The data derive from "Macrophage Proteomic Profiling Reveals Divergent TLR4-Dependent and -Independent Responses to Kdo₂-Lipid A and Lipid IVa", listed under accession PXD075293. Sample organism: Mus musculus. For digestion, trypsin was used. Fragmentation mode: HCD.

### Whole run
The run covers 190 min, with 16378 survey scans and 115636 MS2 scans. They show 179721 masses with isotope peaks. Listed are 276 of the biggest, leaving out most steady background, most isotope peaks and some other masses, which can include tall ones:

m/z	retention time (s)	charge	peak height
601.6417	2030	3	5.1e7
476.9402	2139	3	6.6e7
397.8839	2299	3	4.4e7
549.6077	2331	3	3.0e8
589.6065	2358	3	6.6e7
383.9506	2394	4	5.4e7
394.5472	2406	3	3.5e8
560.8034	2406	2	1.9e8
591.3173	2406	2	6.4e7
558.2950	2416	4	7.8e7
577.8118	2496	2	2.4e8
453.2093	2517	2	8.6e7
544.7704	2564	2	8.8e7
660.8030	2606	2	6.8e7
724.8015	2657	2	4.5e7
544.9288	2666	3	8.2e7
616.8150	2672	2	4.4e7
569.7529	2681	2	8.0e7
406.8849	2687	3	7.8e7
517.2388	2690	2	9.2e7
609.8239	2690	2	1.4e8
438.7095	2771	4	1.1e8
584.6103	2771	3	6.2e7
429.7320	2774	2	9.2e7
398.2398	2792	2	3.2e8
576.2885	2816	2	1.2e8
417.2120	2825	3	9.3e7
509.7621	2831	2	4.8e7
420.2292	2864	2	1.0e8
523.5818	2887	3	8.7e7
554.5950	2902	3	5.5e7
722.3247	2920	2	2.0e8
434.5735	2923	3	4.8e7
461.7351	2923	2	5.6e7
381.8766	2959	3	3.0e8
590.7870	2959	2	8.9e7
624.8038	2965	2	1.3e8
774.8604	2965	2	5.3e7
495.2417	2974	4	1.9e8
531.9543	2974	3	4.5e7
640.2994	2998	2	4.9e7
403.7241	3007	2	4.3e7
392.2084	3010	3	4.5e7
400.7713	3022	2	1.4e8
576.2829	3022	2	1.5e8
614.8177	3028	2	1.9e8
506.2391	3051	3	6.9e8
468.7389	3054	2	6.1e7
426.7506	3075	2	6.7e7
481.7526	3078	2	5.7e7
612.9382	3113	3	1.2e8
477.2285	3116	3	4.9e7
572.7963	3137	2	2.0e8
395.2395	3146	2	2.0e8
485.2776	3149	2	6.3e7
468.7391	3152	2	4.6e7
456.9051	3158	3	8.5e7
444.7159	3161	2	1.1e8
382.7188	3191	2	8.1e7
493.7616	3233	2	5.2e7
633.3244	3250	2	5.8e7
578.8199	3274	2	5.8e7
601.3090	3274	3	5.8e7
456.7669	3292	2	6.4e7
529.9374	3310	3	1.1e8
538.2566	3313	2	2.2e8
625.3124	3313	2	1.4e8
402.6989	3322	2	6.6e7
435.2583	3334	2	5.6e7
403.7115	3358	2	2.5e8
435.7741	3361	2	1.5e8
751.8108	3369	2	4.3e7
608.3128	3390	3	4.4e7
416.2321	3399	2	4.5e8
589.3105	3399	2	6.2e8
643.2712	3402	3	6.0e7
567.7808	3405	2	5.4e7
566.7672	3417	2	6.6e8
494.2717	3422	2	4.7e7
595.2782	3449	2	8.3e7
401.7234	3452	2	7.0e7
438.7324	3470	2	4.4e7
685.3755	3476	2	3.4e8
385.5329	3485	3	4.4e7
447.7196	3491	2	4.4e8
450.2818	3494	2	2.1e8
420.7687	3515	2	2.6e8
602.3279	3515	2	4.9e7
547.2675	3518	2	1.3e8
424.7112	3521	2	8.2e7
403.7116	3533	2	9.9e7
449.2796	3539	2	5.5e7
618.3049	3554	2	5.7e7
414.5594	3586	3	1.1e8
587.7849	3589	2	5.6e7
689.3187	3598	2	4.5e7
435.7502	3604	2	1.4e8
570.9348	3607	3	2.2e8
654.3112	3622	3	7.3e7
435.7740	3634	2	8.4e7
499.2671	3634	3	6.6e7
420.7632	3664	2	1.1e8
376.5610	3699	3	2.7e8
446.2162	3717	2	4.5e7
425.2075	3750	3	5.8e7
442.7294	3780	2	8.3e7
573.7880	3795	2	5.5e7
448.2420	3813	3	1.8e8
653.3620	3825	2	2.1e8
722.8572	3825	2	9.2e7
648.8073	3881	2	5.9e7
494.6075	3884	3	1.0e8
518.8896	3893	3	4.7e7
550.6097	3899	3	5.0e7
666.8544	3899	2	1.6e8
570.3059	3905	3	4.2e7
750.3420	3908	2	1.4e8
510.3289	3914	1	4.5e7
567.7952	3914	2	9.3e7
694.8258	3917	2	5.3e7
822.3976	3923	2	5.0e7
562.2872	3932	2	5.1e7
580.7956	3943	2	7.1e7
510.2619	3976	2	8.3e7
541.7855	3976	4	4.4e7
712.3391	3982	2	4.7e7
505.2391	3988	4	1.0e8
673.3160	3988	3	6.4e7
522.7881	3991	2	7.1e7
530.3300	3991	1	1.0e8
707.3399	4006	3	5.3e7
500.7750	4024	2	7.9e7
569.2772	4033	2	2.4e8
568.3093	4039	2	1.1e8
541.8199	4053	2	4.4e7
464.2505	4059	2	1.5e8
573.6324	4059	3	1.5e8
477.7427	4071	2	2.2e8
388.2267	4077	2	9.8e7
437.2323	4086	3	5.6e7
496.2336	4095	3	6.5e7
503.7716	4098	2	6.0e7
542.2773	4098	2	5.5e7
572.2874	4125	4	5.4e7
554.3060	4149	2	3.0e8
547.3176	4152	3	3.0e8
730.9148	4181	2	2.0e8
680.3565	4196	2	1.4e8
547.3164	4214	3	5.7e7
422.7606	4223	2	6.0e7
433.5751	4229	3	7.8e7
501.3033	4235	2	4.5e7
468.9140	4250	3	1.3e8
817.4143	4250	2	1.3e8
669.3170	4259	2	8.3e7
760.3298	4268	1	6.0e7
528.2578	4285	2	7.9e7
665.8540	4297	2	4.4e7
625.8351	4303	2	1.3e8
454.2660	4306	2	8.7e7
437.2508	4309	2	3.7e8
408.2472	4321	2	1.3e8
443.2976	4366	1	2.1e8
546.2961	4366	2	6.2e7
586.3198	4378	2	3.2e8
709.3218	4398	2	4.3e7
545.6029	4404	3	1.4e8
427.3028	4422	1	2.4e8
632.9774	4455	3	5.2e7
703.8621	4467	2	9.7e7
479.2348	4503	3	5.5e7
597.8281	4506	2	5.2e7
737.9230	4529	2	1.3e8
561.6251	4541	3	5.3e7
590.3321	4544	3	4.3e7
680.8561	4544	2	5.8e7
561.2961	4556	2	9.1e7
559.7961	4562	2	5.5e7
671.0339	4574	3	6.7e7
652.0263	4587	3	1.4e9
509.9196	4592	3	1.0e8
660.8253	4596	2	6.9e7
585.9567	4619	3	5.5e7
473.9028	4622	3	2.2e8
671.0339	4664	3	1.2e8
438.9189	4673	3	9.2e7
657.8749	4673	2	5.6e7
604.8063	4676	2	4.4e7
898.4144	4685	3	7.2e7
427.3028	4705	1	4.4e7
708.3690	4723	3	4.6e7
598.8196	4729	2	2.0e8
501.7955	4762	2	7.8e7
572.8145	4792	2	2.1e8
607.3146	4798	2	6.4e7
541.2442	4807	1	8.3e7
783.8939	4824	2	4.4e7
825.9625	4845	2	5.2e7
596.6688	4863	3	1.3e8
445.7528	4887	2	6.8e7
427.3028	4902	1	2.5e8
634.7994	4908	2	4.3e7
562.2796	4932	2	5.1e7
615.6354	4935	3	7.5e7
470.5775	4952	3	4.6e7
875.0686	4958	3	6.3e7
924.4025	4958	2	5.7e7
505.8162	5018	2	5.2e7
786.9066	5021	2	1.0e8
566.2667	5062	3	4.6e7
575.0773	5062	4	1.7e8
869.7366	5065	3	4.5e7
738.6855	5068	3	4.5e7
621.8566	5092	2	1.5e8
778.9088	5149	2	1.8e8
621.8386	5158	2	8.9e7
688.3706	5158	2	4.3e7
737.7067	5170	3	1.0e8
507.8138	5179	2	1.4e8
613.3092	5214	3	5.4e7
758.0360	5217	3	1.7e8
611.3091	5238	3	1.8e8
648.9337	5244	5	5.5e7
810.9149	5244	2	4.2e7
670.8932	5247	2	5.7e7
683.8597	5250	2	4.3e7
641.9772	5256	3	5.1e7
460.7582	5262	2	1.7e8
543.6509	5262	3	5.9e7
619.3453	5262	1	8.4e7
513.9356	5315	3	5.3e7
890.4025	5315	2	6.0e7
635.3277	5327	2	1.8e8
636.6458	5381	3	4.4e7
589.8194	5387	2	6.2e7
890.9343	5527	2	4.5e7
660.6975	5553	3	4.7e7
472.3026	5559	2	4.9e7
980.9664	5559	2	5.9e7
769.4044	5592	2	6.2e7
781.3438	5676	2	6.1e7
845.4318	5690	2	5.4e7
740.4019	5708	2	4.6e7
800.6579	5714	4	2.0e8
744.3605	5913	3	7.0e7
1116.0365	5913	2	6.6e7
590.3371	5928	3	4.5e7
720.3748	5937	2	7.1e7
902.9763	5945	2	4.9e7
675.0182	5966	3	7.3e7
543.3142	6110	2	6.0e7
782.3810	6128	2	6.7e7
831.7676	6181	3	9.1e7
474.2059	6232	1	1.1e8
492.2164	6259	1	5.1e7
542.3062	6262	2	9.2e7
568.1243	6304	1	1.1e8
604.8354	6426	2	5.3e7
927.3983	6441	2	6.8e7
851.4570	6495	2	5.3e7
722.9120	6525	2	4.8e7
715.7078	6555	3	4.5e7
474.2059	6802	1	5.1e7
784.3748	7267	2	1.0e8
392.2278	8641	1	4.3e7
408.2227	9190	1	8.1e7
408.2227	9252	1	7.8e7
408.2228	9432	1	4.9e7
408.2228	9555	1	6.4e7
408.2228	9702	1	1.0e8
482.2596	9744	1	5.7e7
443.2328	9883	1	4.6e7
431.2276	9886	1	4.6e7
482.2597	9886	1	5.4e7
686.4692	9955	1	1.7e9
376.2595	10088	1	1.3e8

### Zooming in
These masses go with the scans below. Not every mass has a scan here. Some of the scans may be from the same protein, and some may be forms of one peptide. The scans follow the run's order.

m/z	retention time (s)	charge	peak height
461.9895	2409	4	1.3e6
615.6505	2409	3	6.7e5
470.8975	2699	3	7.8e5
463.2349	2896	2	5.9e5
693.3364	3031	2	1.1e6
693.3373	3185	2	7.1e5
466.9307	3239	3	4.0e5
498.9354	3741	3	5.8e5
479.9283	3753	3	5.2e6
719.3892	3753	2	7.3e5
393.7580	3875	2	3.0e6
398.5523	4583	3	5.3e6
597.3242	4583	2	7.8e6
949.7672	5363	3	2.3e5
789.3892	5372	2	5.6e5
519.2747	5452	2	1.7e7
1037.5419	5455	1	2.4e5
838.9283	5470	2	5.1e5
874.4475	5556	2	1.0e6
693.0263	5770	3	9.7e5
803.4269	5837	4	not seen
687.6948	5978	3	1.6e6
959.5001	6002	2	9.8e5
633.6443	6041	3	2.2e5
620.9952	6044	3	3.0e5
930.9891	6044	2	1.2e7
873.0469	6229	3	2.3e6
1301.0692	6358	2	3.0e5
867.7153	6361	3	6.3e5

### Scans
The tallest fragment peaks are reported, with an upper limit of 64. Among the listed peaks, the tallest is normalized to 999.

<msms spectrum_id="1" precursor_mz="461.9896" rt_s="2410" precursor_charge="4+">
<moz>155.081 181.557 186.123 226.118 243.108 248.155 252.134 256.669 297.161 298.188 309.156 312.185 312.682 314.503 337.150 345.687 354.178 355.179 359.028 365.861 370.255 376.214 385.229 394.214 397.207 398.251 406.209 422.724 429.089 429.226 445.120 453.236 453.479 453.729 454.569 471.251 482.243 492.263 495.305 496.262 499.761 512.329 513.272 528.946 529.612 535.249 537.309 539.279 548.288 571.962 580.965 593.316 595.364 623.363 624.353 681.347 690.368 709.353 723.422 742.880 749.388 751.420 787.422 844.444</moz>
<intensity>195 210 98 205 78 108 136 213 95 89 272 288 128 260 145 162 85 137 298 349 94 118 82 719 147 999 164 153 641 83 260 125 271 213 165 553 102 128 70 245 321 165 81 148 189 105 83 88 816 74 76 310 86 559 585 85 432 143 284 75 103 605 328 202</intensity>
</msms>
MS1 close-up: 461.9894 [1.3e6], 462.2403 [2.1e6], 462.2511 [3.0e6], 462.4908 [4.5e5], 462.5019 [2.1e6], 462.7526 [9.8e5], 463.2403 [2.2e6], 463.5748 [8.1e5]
Putative peptide: NQQITHANNTVSSFKR
Conf.: 90%
Protein: Heat shock protein 105 kDa (Hsph1, Q61699)
Labelled peaks:
624.353 y5
723.422 y6
454.569 y12^3
397.207 b7^2
492.263 y13^3
312.682 y5^2
681.347 y12^2
537.309 y4
243.108 b2

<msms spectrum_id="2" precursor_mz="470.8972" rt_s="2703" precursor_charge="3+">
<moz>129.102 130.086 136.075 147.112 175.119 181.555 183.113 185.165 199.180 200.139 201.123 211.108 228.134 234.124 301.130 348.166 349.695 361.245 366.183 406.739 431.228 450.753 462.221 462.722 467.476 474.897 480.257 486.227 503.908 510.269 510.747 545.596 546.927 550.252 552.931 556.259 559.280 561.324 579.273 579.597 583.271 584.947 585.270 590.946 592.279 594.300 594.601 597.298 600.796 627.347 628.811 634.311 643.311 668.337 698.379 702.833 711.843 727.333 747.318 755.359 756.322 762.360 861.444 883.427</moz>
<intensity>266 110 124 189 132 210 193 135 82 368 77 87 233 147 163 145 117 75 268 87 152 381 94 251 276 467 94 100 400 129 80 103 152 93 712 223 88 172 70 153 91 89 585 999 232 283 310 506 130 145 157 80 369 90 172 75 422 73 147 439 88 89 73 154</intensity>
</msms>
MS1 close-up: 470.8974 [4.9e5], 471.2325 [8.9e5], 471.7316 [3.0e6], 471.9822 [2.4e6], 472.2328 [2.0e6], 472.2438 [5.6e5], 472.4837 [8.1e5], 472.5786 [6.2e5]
Putative peptide: NIYHNTASSTFR
Conf.: 99%
Protein: Ena/VASP-like protein (Evl, P70429)
Labelled peaks:
597.298 y5
200.139 a2
228.134 b2
592.279 y10^2
883.427 y8
175.119 y1
510.269 y4
136.075 immonium Y
583.271 y10-H2O^2
668.337 y6
211.108 b2-NH3
510.747 y9^2

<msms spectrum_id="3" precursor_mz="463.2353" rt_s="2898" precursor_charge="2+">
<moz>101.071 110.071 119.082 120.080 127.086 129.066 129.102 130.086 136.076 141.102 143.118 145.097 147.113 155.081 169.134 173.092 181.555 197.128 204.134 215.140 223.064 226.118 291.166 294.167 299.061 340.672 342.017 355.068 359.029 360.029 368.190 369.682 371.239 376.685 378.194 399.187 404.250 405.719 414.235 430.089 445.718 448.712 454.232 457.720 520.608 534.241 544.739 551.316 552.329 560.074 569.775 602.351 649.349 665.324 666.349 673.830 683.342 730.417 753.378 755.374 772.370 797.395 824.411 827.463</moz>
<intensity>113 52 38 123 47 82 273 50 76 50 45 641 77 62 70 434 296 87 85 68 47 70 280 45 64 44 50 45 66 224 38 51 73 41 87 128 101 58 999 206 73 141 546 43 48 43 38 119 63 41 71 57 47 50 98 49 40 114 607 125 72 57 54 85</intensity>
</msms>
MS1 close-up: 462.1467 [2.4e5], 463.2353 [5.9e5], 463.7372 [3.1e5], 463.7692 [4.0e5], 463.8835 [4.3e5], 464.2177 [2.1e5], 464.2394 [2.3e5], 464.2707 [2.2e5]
Putative peptide: TLDAFSSGK
Conf.: 90%
Protein: Calcineurin-like phosphoesterase domain containing 1 (Cpped1, D3Z7F7)
Labelled peaks:
454.232 p-H2O^2
291.166 y3
129.102 y1-H2O
120.080 immonium F
197.128 b2-H2O
378.194 y4
204.134 y2
147.113 y1
215.140 b2
824.411 y8
130.086 y1-NH3

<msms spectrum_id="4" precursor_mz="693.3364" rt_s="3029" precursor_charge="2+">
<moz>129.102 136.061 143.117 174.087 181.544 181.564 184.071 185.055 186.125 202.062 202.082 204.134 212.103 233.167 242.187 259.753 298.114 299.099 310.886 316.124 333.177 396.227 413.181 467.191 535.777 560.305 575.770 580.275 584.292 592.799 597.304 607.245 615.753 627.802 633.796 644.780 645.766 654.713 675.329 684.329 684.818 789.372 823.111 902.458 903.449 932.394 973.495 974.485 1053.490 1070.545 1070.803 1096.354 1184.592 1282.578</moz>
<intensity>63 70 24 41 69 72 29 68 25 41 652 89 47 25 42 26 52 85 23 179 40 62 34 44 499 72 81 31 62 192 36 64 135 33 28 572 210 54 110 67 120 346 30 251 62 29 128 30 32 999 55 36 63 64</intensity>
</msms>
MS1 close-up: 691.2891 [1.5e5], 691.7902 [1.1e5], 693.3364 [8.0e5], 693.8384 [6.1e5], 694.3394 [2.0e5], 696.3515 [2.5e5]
Putative peptide: NSNPALNDNLEK[+57.0215]
Conf.: 50%
Alternative assignments: NSNPALNDNLE[+57.0215]K, probability 20%
The doubt is over which residue is modified.
Protein: Chloride intracellular channel protein 1 (Clic1, Q9Z1Q5), if the peptide is right
Labelled peaks for the leading candidate:
1070.545 y9
202.082 b2
535.777 y9^2
789.372 y6
902.458 y7
592.799 y10^2
316.124 b3
973.495 y8
684.818 p-NH3^2
675.329 y5
204.134 y1
299.099 b3-NH3
560.305 y4
185.055 b2-NH3
684.329 p-H2O^2
1184.592 y10
396.227 int. NPAL
584.292 y10-NH3^2
298.114 b3-H2O
212.103 int. NP
467.191 b5-NH3
174.087 a2
333.177 y2
597.304 b6
413.181 b4
627.802 y11-NH3^2
1053.490 b10
580.275 b6-NH3
184.071 b2-H2O
186.125 y1-H2O

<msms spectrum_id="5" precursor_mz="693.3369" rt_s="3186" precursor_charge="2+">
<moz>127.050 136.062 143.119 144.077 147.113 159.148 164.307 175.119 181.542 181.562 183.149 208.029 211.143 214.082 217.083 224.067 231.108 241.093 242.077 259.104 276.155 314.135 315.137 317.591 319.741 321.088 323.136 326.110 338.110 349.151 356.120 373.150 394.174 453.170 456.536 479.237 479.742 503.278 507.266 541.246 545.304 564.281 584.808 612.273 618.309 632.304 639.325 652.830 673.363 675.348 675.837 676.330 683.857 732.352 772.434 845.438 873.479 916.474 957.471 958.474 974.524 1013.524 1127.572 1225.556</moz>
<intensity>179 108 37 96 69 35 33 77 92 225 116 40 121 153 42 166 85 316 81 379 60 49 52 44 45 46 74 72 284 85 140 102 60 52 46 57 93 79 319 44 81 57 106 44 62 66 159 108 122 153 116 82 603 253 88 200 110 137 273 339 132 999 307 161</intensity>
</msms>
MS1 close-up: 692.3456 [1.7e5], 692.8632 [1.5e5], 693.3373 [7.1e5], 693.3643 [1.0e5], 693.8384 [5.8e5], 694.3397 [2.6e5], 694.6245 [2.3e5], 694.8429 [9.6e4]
Putative peptide: [+57.0215]-NSNPALNDNLEK
Conf.: 50%
Protein: Chloride intracellular channel protein 1 (Clic1, Q9Z1Q5), if the peptide is right
Labelled peaks:
1013.524 y9
259.104 b2
507.266 y9^2
241.093 b2-H2O
1127.572 y10
732.352 y6
845.438 y7
356.120 b3-NH3
916.474 y8
373.150 b3
144.077 a1
231.108 a2
242.077 b2-NH3
503.278 y4
147.113 y1
618.309 y5
276.155 y2
564.281 y10^2
453.170 b4-NH3

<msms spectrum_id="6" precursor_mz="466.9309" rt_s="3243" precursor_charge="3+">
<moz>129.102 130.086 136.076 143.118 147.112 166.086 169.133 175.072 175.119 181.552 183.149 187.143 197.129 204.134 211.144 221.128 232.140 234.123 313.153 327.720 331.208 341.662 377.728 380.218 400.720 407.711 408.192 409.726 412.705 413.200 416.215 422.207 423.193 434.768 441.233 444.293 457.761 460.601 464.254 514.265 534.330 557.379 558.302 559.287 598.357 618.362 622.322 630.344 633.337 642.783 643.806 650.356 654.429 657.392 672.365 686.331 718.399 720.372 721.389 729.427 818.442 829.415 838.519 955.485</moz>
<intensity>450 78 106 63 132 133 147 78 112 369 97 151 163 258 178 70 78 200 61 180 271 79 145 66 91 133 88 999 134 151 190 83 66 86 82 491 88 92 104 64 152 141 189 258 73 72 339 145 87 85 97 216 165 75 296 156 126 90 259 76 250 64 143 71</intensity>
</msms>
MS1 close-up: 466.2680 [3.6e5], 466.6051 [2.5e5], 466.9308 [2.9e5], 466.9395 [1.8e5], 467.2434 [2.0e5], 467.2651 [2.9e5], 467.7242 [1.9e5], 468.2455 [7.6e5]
Putative peptide: VM[+15.9949]EK[+57.0215]PSPLLVGR
Conf.: 45%
Alternative assignments: VM[+15.9949]E[+57.0215]KPSPLLVGR, probability 20%; [+57.0215]-VM[+15.9949]EKPSPLLVGR, probability 10%
The doubt is over which residue is modified.
Protein: Ras GTPase-activating protein-binding protein 1 (G3bp1, P97855) (or a close relative), if the peptide is right
Labelled peaks for the leading candidate:
444.293 y4
331.208 y3
650.356 y11^2
327.720 y6^2
654.429 y6
838.519 y8
557.379 y5
412.705 b7-H2O^2
175.119 y1
232.140 y2
618.362 y11-CH4SO^2
955.485 b8

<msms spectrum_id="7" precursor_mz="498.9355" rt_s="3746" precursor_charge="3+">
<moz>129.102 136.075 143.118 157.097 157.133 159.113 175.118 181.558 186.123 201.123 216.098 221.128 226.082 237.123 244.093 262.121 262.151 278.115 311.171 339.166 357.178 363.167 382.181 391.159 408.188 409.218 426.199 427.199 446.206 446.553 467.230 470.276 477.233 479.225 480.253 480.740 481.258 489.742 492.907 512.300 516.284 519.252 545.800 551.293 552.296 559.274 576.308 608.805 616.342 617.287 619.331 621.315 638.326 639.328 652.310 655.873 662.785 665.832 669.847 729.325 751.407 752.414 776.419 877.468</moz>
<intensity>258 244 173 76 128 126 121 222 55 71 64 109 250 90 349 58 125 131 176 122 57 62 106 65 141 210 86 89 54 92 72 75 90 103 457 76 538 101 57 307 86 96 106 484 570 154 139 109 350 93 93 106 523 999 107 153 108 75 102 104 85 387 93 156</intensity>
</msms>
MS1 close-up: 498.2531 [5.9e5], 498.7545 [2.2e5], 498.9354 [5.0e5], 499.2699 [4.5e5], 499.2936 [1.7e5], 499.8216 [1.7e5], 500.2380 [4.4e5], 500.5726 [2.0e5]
Putative peptide: GVTFNVTTVDTK[+57.0215]R
Conf.: 50%
Alternative assignments: GVTFNVTTVD[+57.0215]TKR, probability 20%
The doubt is over which residue is modified.
Protein: Chloride intracellular channel protein 1 (Clic1, Q9Z1Q5), if the peptide is right
Labelled peaks for the leading candidate:
480.253 y8-NH3^2
129.102 a2
877.468 y7
559.274 y4-NH3
576.308 y4
175.118 y1
545.800 y9^2
669.847 y11^2
519.252 b5
619.331 y10^2
776.419 y6
157.097 b2

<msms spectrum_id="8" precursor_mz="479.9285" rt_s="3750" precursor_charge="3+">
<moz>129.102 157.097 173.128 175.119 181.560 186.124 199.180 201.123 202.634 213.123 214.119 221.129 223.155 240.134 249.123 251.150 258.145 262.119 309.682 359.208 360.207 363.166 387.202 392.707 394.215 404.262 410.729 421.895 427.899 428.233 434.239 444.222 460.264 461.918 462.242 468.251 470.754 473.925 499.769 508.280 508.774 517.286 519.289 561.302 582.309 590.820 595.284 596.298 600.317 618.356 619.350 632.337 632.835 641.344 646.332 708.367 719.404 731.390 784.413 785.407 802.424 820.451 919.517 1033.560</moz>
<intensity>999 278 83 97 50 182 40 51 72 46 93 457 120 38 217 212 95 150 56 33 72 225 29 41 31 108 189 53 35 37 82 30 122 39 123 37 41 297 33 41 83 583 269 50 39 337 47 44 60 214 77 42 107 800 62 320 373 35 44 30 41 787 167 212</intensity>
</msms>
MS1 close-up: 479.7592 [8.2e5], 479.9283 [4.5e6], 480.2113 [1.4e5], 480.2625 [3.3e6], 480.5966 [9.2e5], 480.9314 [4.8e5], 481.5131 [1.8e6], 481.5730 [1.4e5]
Putative peptide: GVTFNVTTVDTKR
Conf.: 99%
Protein: Chloride intracellular channel protein 1 (Clic1, Q9Z1Q5)
Labelled peaks:
129.102 a2
641.344 y11^2
820.451 y7
517.286 y9^2
221.129 int. TF-CO
719.404 y6
590.820 y10^2
473.925 p-H2O^3
157.097 b2
519.289 y4
363.166 int. TFN
249.123 int. TF
618.356 y5
1033.560 y9
410.729 y7^2
186.124 int. NV-CO
919.517 y8
262.119 int. FN
460.264 y8^2
404.262 y3
632.835 y11-NH3^2
175.119 y1
258.145 b3
214.119 int. NV
173.128 int. VT-CO
508.774 y9-NH3^2
202.634 y3^2
360.207 y6^2
600.317 b6-H2O
309.682 y5^2
201.123 int. VT
632.337 b12^2
508.280 y9-H2O^2
582.309 y10-NH3^2
240.134 b3-H2O
428.233 y11^3+i
427.899 y11^3
394.215 y10^3
387.202 b4-H2O

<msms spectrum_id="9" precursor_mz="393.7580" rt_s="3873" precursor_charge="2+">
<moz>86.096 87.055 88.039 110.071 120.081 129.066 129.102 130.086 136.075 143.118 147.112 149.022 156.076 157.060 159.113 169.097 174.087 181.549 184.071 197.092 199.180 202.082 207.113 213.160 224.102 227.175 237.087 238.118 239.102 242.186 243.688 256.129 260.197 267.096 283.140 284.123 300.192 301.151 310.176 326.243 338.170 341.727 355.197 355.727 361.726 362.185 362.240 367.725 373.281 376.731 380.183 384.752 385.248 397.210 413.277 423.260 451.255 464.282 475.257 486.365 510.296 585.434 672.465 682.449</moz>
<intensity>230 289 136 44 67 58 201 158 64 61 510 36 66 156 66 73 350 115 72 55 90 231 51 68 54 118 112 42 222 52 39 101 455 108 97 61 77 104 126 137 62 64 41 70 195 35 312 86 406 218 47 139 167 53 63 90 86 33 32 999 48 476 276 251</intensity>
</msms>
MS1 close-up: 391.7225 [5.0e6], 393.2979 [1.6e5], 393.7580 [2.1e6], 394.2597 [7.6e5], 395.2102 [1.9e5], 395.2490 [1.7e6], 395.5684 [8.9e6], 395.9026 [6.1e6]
Putative peptide: NSVILLK
Conf.: 99%
Protein: Centrosomal protein 192 (Cep192, E9Q4Y4)
Labelled peaks:
486.365 y4
147.112 y1
585.434 y5
260.197 y2
373.281 y3
174.087 a2
87.055 a1
672.465 y6
202.082 b2
86.096 immonium L/I
129.102 y1-H2O
385.248 p-NH3^2
130.086 y1-NH3
384.752 p-H2O^2
326.243 int. VIL
227.175 int. IL
301.151 b3
283.140 b3-H2O
199.180 int. IL-CO
300.192 int. SVI
184.071 b2-H2O
213.160 int. VI
413.277 int. SVIL
284.123 b3-NH3
397.210 b4-NH3
242.186 y2-H2O
510.296 b5-NH3
243.688 y4^2

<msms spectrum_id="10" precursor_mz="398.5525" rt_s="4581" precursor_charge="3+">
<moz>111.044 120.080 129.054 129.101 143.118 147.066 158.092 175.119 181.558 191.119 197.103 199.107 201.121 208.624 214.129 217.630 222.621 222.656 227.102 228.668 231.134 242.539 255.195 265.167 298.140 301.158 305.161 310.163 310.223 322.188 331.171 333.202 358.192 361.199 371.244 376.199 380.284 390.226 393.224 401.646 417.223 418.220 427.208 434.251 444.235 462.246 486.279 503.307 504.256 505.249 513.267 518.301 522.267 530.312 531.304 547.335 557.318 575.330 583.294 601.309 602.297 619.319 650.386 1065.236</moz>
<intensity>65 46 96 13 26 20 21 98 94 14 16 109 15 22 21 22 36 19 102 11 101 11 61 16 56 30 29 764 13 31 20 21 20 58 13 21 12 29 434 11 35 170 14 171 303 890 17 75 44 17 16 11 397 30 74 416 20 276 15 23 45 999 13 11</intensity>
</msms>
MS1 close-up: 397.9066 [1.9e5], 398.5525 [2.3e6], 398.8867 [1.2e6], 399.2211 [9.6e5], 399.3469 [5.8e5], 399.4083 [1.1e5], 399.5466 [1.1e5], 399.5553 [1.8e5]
Putative peptide: RGFTIPEAFR
Conf.: 99%
Protein: Chloride intracellular channel protein 1 (Clic1, Q9Z1Q5)
Labelled peaks:
619.319 y5
462.246 b4
310.163 y5^2
393.224 y3
547.335 a5
522.267 y4
444.235 b4-H2O
575.330 b5
434.251 a4
199.107 int. PE-CO
227.102 int. PE
175.119 y1
361.199 b3
298.140 int. PEA
120.080 immonium F
602.297 y5-NH3
504.256 y4-H2O
222.621 b4-H2O^2
322.188 y2
301.158 y5-H2O^2
305.161 y2-NH3
601.309 y5-H2O
214.129 b2
376.199 y3-NH3
158.092 y1-NH3
333.202 a3
358.192 y6-NH3^2
557.318 b5-H2O
197.103 b2-NH3

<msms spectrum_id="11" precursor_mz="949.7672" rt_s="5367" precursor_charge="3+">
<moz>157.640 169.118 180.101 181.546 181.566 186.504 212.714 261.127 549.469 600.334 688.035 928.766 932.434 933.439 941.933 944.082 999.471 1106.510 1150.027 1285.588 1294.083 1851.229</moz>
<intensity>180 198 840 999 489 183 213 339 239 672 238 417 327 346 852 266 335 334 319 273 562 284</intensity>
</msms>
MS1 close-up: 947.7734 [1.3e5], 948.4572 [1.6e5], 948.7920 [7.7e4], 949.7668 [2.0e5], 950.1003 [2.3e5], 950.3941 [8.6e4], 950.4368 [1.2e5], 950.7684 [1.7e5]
Putative peptide: LM[+15.9949]SSNSTDLPLNIEC[+57.0215]FM[+15.9949]NDKDVSGK
Conf.: 35%
Protein: Heat shock protein 105 kDa (Hsph1, Q61699), if the peptide is right
Labelled peaks:
941.933 y16^2
1294.083 y23^2
261.127 b2
1106.510 y19^2
1150.027 y20^2
944.082 p-NH3^3

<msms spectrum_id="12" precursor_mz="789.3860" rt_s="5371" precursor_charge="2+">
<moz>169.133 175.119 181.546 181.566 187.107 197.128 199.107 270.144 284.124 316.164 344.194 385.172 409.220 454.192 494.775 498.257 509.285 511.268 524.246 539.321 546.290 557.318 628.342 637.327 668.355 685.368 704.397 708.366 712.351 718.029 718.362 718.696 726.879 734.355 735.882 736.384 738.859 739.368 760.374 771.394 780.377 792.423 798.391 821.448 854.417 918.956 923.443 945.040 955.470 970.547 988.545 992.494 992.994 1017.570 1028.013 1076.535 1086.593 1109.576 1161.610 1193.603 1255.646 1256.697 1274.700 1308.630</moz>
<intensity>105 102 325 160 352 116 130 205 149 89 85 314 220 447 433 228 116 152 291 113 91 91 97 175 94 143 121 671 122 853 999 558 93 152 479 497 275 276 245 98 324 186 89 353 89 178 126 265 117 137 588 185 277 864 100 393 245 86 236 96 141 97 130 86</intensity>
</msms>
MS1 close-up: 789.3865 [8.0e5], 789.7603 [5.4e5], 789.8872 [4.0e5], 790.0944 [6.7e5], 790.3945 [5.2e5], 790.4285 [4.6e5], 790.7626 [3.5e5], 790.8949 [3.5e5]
Putative peptide: TPADC[+57.0215]P[+15.9949]VIAIDSFR
Conf.: 70%
Protein: Endoplasmic reticulum resident protein 44 (Erp44, Q9D1Q6), if the peptide is right
Labelled peaks:
708.366 y6
821.448 y7
780.377 p-H2O^2
385.172 b4
524.246 y4
738.859 y13^2
409.220 y3
270.144 b3
637.327 y5
284.124 int. PAD
199.107 b2
175.119 y1
1193.603 y10
1308.630 y11

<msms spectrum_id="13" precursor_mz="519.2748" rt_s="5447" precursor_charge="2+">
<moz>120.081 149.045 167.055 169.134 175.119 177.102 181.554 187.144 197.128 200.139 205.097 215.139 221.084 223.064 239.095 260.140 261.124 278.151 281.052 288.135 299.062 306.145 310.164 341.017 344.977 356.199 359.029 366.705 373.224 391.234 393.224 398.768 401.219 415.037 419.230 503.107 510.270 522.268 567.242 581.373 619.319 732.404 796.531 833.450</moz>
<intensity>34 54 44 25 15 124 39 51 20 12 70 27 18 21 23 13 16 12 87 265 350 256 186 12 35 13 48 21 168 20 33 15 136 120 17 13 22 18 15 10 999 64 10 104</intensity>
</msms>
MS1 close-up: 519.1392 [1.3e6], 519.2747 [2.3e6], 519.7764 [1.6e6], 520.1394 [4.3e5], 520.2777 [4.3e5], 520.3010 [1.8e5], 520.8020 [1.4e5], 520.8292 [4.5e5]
Relative to scan 10, the neutral mass is about 156.10 Da lighter. Shared peaks include scan 10's y1, y3, y4, y5 and y5^2. Shifted by that mass: scan 10's b3 to 205.097 (b2 here), b4 to 306.145 (b3 here), b5 to 419.230 (b4 here).
Putative peptide: GFTIPEAFR
Conf.: 99%
Protein: Chloride intracellular channel protein 1 (Clic1, Q9Z1Q5)
Labelled peaks:
619.319 y5
288.135 b3-H2O
306.145 b3
310.164 y5^2
401.219 b4-H2O
177.102 a2
833.450 y7
205.097 b2
732.404 y6
187.144 int. TI-CO
120.081 immonium F
393.224 y3
215.139 int. TI
510.270 p-H2O^2
366.705 y6^2
391.234 a4
197.128 int. TI-H2O
522.268 y4
419.230 b4
175.119 y1
278.151 a3

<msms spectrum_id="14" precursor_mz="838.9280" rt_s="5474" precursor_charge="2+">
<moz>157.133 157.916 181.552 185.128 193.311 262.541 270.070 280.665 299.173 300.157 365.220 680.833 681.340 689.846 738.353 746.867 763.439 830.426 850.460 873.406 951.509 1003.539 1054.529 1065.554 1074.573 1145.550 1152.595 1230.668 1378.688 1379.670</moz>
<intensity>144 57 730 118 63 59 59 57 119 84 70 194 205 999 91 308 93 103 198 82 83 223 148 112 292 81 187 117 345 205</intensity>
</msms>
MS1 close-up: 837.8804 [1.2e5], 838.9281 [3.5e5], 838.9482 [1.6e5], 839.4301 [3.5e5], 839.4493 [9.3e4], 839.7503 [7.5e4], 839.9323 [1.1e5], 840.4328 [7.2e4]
Putative peptide: ALNPESNTSGLDIFAK
Conf.: 99%
Protein: Chloride intracellular channel protein 1 (Clic1, Q9Z1Q5)
Labelled peaks:
689.846 y13^2
1378.688 y13
746.867 y14^2
681.340 y13-NH3^2
850.460 y8
680.833 y13-H2O^2
1152.595 y11
157.133 a2
299.173 b3
185.128 b2
1065.554 y10
830.426 p-NH3^2
763.439 y7
738.353 y14-NH3^2
951.509 y9
365.220 y3

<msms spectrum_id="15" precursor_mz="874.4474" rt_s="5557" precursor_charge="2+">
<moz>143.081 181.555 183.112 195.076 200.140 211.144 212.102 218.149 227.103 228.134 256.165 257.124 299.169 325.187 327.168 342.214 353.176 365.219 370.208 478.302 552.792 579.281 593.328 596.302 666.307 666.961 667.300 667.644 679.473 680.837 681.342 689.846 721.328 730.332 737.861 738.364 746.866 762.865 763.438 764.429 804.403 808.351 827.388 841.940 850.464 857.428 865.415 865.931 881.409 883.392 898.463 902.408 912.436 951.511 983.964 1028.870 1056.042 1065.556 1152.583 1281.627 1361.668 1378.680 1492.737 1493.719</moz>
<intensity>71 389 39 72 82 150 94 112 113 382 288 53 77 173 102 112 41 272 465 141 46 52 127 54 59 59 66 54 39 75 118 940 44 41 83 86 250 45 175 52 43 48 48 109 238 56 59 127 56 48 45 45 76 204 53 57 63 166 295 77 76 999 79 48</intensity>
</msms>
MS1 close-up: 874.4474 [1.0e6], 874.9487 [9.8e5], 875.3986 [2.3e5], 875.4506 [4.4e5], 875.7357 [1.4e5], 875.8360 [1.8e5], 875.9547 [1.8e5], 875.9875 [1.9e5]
Compared with scan 14, the neutral mass is about 71.04 Da heavier. Shared peaks include scan 14's y7, y8, y9, y10, y11, y13, y13^2 and y14^2. Moved by the same mass: that scan's b2 to 256.165 (b3 here), b3 to 370.208 (b4 here).
Putative peptide: AALNPESNTSGLDIFAK
Conf.: 99%
Protein: Chloride intracellular channel protein 1 (Clic1, Q9Z1Q5)
Labelled peaks:
1378.680 y13
689.846 y13^2
370.208 b4
228.134 int. LN
1152.583 y11
256.165 b3
365.219 y3
746.866 y14^2
850.464 y8
951.511 y9
763.438 y7
325.187 int. LNP
1065.556 y10
478.302 y4
593.328 y5
865.931 p-NH3^2
681.342 y13-H2O^2+i
227.103 int. PE
218.149 y2
342.214 a4
212.102 int. NP
738.364 y14-H2O^2+i
737.861 y14-H2O^2
200.140 y2-H2O
1492.737 y14
1281.627 y12
299.169 int. ALN
1361.668 y13-NH3
680.837 y13-H2O^2
143.081 b2
666.307 b7-NH3
596.302 b6
579.281 b6-NH3

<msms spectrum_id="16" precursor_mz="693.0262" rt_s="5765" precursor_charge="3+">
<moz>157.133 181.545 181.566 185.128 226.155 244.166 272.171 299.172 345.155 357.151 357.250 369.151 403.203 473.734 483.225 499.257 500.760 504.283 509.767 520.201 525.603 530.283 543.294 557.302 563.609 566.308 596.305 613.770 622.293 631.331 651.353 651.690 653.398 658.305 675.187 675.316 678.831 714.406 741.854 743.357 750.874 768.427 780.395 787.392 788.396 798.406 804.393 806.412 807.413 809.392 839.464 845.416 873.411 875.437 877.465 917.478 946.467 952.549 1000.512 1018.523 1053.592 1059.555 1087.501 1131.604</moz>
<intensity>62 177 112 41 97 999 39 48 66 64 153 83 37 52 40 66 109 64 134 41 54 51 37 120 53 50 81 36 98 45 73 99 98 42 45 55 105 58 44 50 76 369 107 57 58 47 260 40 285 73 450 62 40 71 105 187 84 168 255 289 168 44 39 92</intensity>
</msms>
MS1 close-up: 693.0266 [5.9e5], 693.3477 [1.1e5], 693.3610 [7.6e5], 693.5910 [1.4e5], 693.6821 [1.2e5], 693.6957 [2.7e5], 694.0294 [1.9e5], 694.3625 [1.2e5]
Putative peptide: no peptide assigned

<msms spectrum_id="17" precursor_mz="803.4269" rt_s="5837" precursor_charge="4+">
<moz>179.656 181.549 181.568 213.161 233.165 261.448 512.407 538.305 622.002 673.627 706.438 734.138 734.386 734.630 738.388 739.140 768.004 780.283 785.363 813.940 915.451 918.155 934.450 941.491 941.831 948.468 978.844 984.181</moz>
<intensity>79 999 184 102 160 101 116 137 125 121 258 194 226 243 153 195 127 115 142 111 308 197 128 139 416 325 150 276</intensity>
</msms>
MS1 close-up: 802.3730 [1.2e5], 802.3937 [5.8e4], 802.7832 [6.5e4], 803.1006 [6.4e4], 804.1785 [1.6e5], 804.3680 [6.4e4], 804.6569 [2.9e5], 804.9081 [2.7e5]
Putative peptide: unassigned

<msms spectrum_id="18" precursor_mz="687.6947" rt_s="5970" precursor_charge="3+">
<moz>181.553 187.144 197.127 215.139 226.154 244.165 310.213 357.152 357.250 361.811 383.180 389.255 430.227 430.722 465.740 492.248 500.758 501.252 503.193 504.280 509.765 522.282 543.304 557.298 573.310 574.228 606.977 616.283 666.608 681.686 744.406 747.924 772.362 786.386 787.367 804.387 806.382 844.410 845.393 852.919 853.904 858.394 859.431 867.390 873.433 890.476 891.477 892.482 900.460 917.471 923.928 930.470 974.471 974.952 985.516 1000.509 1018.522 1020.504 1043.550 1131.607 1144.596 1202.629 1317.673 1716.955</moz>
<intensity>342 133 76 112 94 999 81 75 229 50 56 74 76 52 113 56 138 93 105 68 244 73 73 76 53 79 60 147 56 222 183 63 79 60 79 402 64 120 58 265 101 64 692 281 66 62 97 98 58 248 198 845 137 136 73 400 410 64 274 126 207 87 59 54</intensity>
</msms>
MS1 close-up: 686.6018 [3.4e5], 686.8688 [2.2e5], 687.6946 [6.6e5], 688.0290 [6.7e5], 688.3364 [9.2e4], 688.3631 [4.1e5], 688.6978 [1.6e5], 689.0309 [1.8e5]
Putative peptide: KFLDGNELTLADC[+57.0215]NLLPK
Conf.: 99%
Protein: Chloride intracellular channel protein 1 (Clic1, Q9Z1Q5)
Labelled peaks:
244.165 y2
930.470 y8
859.431 y7
1018.522 b9
804.387 b7
1000.509 b9-H2O
1043.550 y9
852.919 b15^2
917.471 b8
509.765 b9^2
357.250 y3
681.686 p-H2O^3
1144.596 y10
744.406 y6
500.758 b9-H2O^2
187.144 int. LT-CO
1131.607 b10
844.410 b15-NH3^2
465.740 y8^2
215.139 int. LT
503.193 int. DC[+57.0215]NL
226.154 y2-H2O
501.252 b9-NH3^2
1202.629 b11
787.367 b7-NH3
197.127 int. LT-H2O
430.227 y7^2
557.298 b10-H2O^2
389.255 b3
522.282 y9^2
504.280 b4
786.386 b7-H2O
1317.673 b12
900.460 b8-NH3

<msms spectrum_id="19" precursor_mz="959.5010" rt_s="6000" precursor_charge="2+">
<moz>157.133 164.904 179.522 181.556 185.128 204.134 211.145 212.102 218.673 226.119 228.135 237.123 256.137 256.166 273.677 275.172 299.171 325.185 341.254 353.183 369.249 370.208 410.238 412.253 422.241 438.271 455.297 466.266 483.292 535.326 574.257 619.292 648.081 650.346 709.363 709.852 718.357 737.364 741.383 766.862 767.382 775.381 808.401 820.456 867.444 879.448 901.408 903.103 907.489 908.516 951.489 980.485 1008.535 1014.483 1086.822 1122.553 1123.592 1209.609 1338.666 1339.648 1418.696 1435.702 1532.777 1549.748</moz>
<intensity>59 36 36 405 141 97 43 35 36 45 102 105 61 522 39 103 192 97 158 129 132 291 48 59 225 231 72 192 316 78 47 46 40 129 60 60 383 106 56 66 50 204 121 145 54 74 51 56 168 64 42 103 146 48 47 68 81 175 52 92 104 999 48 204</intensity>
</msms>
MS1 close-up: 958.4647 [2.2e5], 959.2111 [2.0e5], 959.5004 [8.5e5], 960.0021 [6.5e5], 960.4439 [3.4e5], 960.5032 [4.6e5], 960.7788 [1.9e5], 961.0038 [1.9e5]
Putative peptide: unassigned

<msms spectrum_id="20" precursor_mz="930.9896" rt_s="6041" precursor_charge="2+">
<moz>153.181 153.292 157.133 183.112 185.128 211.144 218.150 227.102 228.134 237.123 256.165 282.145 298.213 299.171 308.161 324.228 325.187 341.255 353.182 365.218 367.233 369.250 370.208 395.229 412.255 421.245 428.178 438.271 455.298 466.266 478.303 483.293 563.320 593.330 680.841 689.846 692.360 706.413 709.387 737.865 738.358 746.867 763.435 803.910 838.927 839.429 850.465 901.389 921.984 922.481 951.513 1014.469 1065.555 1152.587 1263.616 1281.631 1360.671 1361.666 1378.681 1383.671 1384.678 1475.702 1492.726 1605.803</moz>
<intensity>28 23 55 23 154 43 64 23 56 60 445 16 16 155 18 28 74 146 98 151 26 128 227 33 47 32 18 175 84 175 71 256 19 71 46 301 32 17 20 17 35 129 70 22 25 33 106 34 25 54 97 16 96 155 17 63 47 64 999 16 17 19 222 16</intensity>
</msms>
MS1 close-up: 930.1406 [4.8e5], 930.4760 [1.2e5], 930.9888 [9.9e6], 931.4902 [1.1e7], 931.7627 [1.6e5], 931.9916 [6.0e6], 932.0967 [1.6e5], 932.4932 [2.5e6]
Against scan 15, the neutral mass is about 113.08 Da heavier. The peaks in common include scan 15's y9, y10, y11, y12, y13, y13^2, y14 and y14^2. Shifted by that mass: scan 15's b2 to 256.165 (b3 here), b3 to 369.250 (b4 here), b4 to 483.293 (b5 here), b6 to 709.387 (b7 here).
Putative peptide: LAALNPESNTSGLDIFAK
Conf.: 99%
Protein: Chloride intracellular channel protein 1 (Clic1, Q9Z1Q5)
Labelled peaks:
1378.681 y13
256.165 b3
689.846 y13^2
483.293 b5
370.208 int. AALN
1492.726 y14
466.266 b5-NH3
1152.587 y11
299.171 int. ALN
185.128 b2
365.218 y3
341.255 a4
746.867 y14^2
369.250 b4
850.465 y8
951.513 y9
1065.555 y10
455.298 a5
325.187 int. LNP
593.330 y5
478.303 y4
763.435 y7
1361.666 y13-NH3
218.150 y2
1281.631 y12
228.134 int. LN
157.133 a2
922.481 p-NH3^2
1360.671 y13-H2O
680.841 y13-H2O^2
738.358 y14-NH3^2
839.429 y16^2+i
692.360 b7-NH3
838.927 y16^2
921.984 p-H2O^2
227.102 int. PE
709.387 b7
1475.702 y14-NH3
563.320 b6-NH3
428.178 int. NPES
1384.678 b14+i
1263.616 y12-H2O
706.413 y6
737.865 y14-H2O^2
1605.803 y15
1383.671 b14

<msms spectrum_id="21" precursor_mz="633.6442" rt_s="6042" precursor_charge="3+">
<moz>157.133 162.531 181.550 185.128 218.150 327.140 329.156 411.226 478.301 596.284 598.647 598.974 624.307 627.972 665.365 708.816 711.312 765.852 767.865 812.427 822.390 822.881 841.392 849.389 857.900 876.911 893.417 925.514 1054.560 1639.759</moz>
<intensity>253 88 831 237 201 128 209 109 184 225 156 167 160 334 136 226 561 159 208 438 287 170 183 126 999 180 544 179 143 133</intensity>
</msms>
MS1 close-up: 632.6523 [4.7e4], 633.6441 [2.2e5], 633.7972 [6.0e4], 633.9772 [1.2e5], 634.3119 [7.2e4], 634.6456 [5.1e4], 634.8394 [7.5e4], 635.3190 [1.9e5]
Putative peptide: LAALNPESNTSGLDIFAK + a calcium ion in place of two protons (+37.947 Da) (site open)
Conf.: 40%
Protein: Chloride intracellular channel protein 1 (Clic1, Q9Z1Q5), if the peptide is right
Labelled peaks:
857.900 y16^2
893.417 y17^2
627.972 p-NH3^3
822.390 y15^2
157.133 a2
185.128 b2
708.816 y13^2
218.150 y2
478.301 y4
849.389 y16-NH3^2

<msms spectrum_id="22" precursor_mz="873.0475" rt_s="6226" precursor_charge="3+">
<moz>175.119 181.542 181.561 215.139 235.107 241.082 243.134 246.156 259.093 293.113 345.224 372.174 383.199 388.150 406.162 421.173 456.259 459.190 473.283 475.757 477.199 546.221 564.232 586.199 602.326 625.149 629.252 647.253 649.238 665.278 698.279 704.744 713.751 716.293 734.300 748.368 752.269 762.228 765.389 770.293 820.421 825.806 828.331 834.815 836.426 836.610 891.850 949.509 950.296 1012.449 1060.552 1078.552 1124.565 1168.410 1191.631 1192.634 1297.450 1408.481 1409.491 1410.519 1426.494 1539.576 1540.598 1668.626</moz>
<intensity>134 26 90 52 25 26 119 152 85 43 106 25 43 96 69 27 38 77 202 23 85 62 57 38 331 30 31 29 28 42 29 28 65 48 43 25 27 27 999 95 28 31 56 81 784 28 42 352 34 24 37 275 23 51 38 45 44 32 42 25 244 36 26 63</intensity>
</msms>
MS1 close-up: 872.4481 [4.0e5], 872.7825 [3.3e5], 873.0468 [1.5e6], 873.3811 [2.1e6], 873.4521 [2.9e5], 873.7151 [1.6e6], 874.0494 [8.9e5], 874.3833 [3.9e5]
Putative peptide: EEFASTC[+57.0215]P[+15.9949]DDEEIELAYEQVAR
Conf.: 70%
Protein: Chloride intracellular channel protein 1 (Clic1, Q9Z1Q5), if the peptide is right
Labelled peaks:
765.389 y6
836.426 y7
949.509 y8
602.326 y5
1078.552 y9
1426.494 b12
473.283 y4
246.156 y2
175.119 y1
243.134 int. EI
345.224 y3
388.150 b3-H2O
477.199 b4
259.093 b2
459.190 b4-H2O
406.162 b3
1668.626 b14
546.221 b5-H2O
564.232 b5
215.139 int. EI-CO
1168.410 b10
1192.634 y10+i
1297.450 b11
293.113 int. YE
383.199 y6^2
665.278 b6
1409.491 b12-H2O+i
1191.631 y10
456.259 y4-NH3
1539.576 b13
1408.481 b12-H2O
421.173 int. YEQ
241.082 b2-H2O
748.368 y6-NH3
235.107 int. AY
372.174 int. EEI

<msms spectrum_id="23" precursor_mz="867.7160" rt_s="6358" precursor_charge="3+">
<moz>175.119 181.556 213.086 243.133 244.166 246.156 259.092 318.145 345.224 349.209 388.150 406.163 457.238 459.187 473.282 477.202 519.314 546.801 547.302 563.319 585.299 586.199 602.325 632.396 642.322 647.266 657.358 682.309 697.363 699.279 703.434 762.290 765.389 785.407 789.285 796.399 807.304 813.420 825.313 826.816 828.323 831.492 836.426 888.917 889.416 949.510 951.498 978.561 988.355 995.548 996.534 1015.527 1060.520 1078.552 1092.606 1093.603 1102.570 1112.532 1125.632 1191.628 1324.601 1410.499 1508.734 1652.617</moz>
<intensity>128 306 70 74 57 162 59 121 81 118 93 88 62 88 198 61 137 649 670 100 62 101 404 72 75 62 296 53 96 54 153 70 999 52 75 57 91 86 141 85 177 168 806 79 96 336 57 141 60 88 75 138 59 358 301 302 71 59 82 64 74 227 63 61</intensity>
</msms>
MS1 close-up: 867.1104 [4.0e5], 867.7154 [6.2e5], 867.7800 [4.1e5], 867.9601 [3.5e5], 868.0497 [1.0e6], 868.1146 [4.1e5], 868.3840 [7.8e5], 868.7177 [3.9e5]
Putative peptide: EEFASTC[+57.0215]PDDEEIELAYEQVAR
Conf.: 99%
Protein: Chloride intracellular channel protein 1 (Clic1, Q9Z1Q5)
Labelled peaks:
765.389 y6
836.426 y7
602.325 y5
1078.552 y9
949.510 y8
1410.499 b12
473.282 y4
246.156 y2
825.313 b7
175.119 y1
586.199 int. PDDEE
889.416 y15^2+i
388.150 b3-H2O
807.304 b7-H2O
459.187 b4-H2O
406.163 b3
345.224 y3
888.917 y15^2
243.133 int. EI
213.086 int. PD
1191.628 y10
585.299 y5-NH3
647.266 b6-H2O
1652.617 b14
477.202 b4
259.092 b2
699.279 int. PDDEEI

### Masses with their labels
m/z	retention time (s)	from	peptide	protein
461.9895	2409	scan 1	NQQITHANNTVSSFKR	Hsph1
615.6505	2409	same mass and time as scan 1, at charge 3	NQQITHANNTVSSFKR	Hsph1
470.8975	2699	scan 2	NIYHNTASSTFR	Evl
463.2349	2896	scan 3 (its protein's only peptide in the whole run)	TLDAFSSGK	Cpped1 (rests on one peptide)
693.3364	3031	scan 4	NSNPALNDNLEK[+57.0215] (uncertain)	Clic1, if the peptide is right
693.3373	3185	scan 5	[+57.0215]-NSNPALNDNLEK (uncertain)	Clic1, if the peptide is right
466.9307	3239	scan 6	VM[+15.9949]EK[+57.0215]PSPLLVGR (only a guess)	G3bp1 (or a close relative), if the peptide is right
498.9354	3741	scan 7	GVTFNVTTVDTK[+57.0215]R (uncertain)	Clic1, if the peptide is right
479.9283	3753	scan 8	GVTFNVTTVDTKR	Clic1
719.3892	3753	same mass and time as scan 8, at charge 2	GVTFNVTTVDTKR	Clic1
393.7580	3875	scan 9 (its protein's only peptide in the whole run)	NSVILLK	Cep192 (rests on one peptide)
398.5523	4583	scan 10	RGFTIPEAFR	Clic1
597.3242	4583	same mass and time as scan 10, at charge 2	RGFTIPEAFR	Clic1
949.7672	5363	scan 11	LM[+15.9949]SSNSTDLPLNIEC[+57.0215]FM[+15.9949]NDKDVSGK (only a guess)	Hsph1, if the peptide is right
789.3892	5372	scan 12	TPADC[+57.0215]P[+15.9949]VIAIDSFR (uncertain)	Erp44, if the peptide is right
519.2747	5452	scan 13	GFTIPEAFR	Clic1
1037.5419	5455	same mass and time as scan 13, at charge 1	GFTIPEAFR	Clic1
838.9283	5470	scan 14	ALNPESNTSGLDIFAK	Clic1
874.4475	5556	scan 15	AALNPESNTSGLDIFAK	Clic1
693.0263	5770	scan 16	no label	-
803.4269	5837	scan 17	no label	-
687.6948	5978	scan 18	KFLDGNELTLADC[+57.0215]NLLPK	Clic1
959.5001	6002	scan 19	no label	-
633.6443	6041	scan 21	LAALNPESNTSGLDIFAK plus a calcium ion in place of two protons (+37.947 Da), site not determined (only a guess)	Clic1, if the peptide is right
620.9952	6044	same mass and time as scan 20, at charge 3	LAALNPESNTSGLDIFAK	Clic1
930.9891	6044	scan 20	LAALNPESNTSGLDIFAK	Clic1
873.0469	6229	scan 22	EEFASTC[+57.0215]P[+15.9949]DDEEIELAYEQVAR (uncertain)	Clic1, if the peptide is right
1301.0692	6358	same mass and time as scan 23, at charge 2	EEFASTC[+57.0215]PDDEEIELAYEQVAR	Clic1
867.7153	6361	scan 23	EEFASTC[+57.0215]PDDEEIELAYEQVAR	Clic1

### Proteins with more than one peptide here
- Scans 8, 10, 13, 14, 15, 18, 20 and 23: 8 peptides of Chloride intracellular channel protein 1 (Clic1, Q9Z1Q5). These scans cover residues 38-50, 96-113, 166-183, 195-204 and 217-238 of its 241 residues. Scans 4, 5, 7, 21 and 22 may belong here too.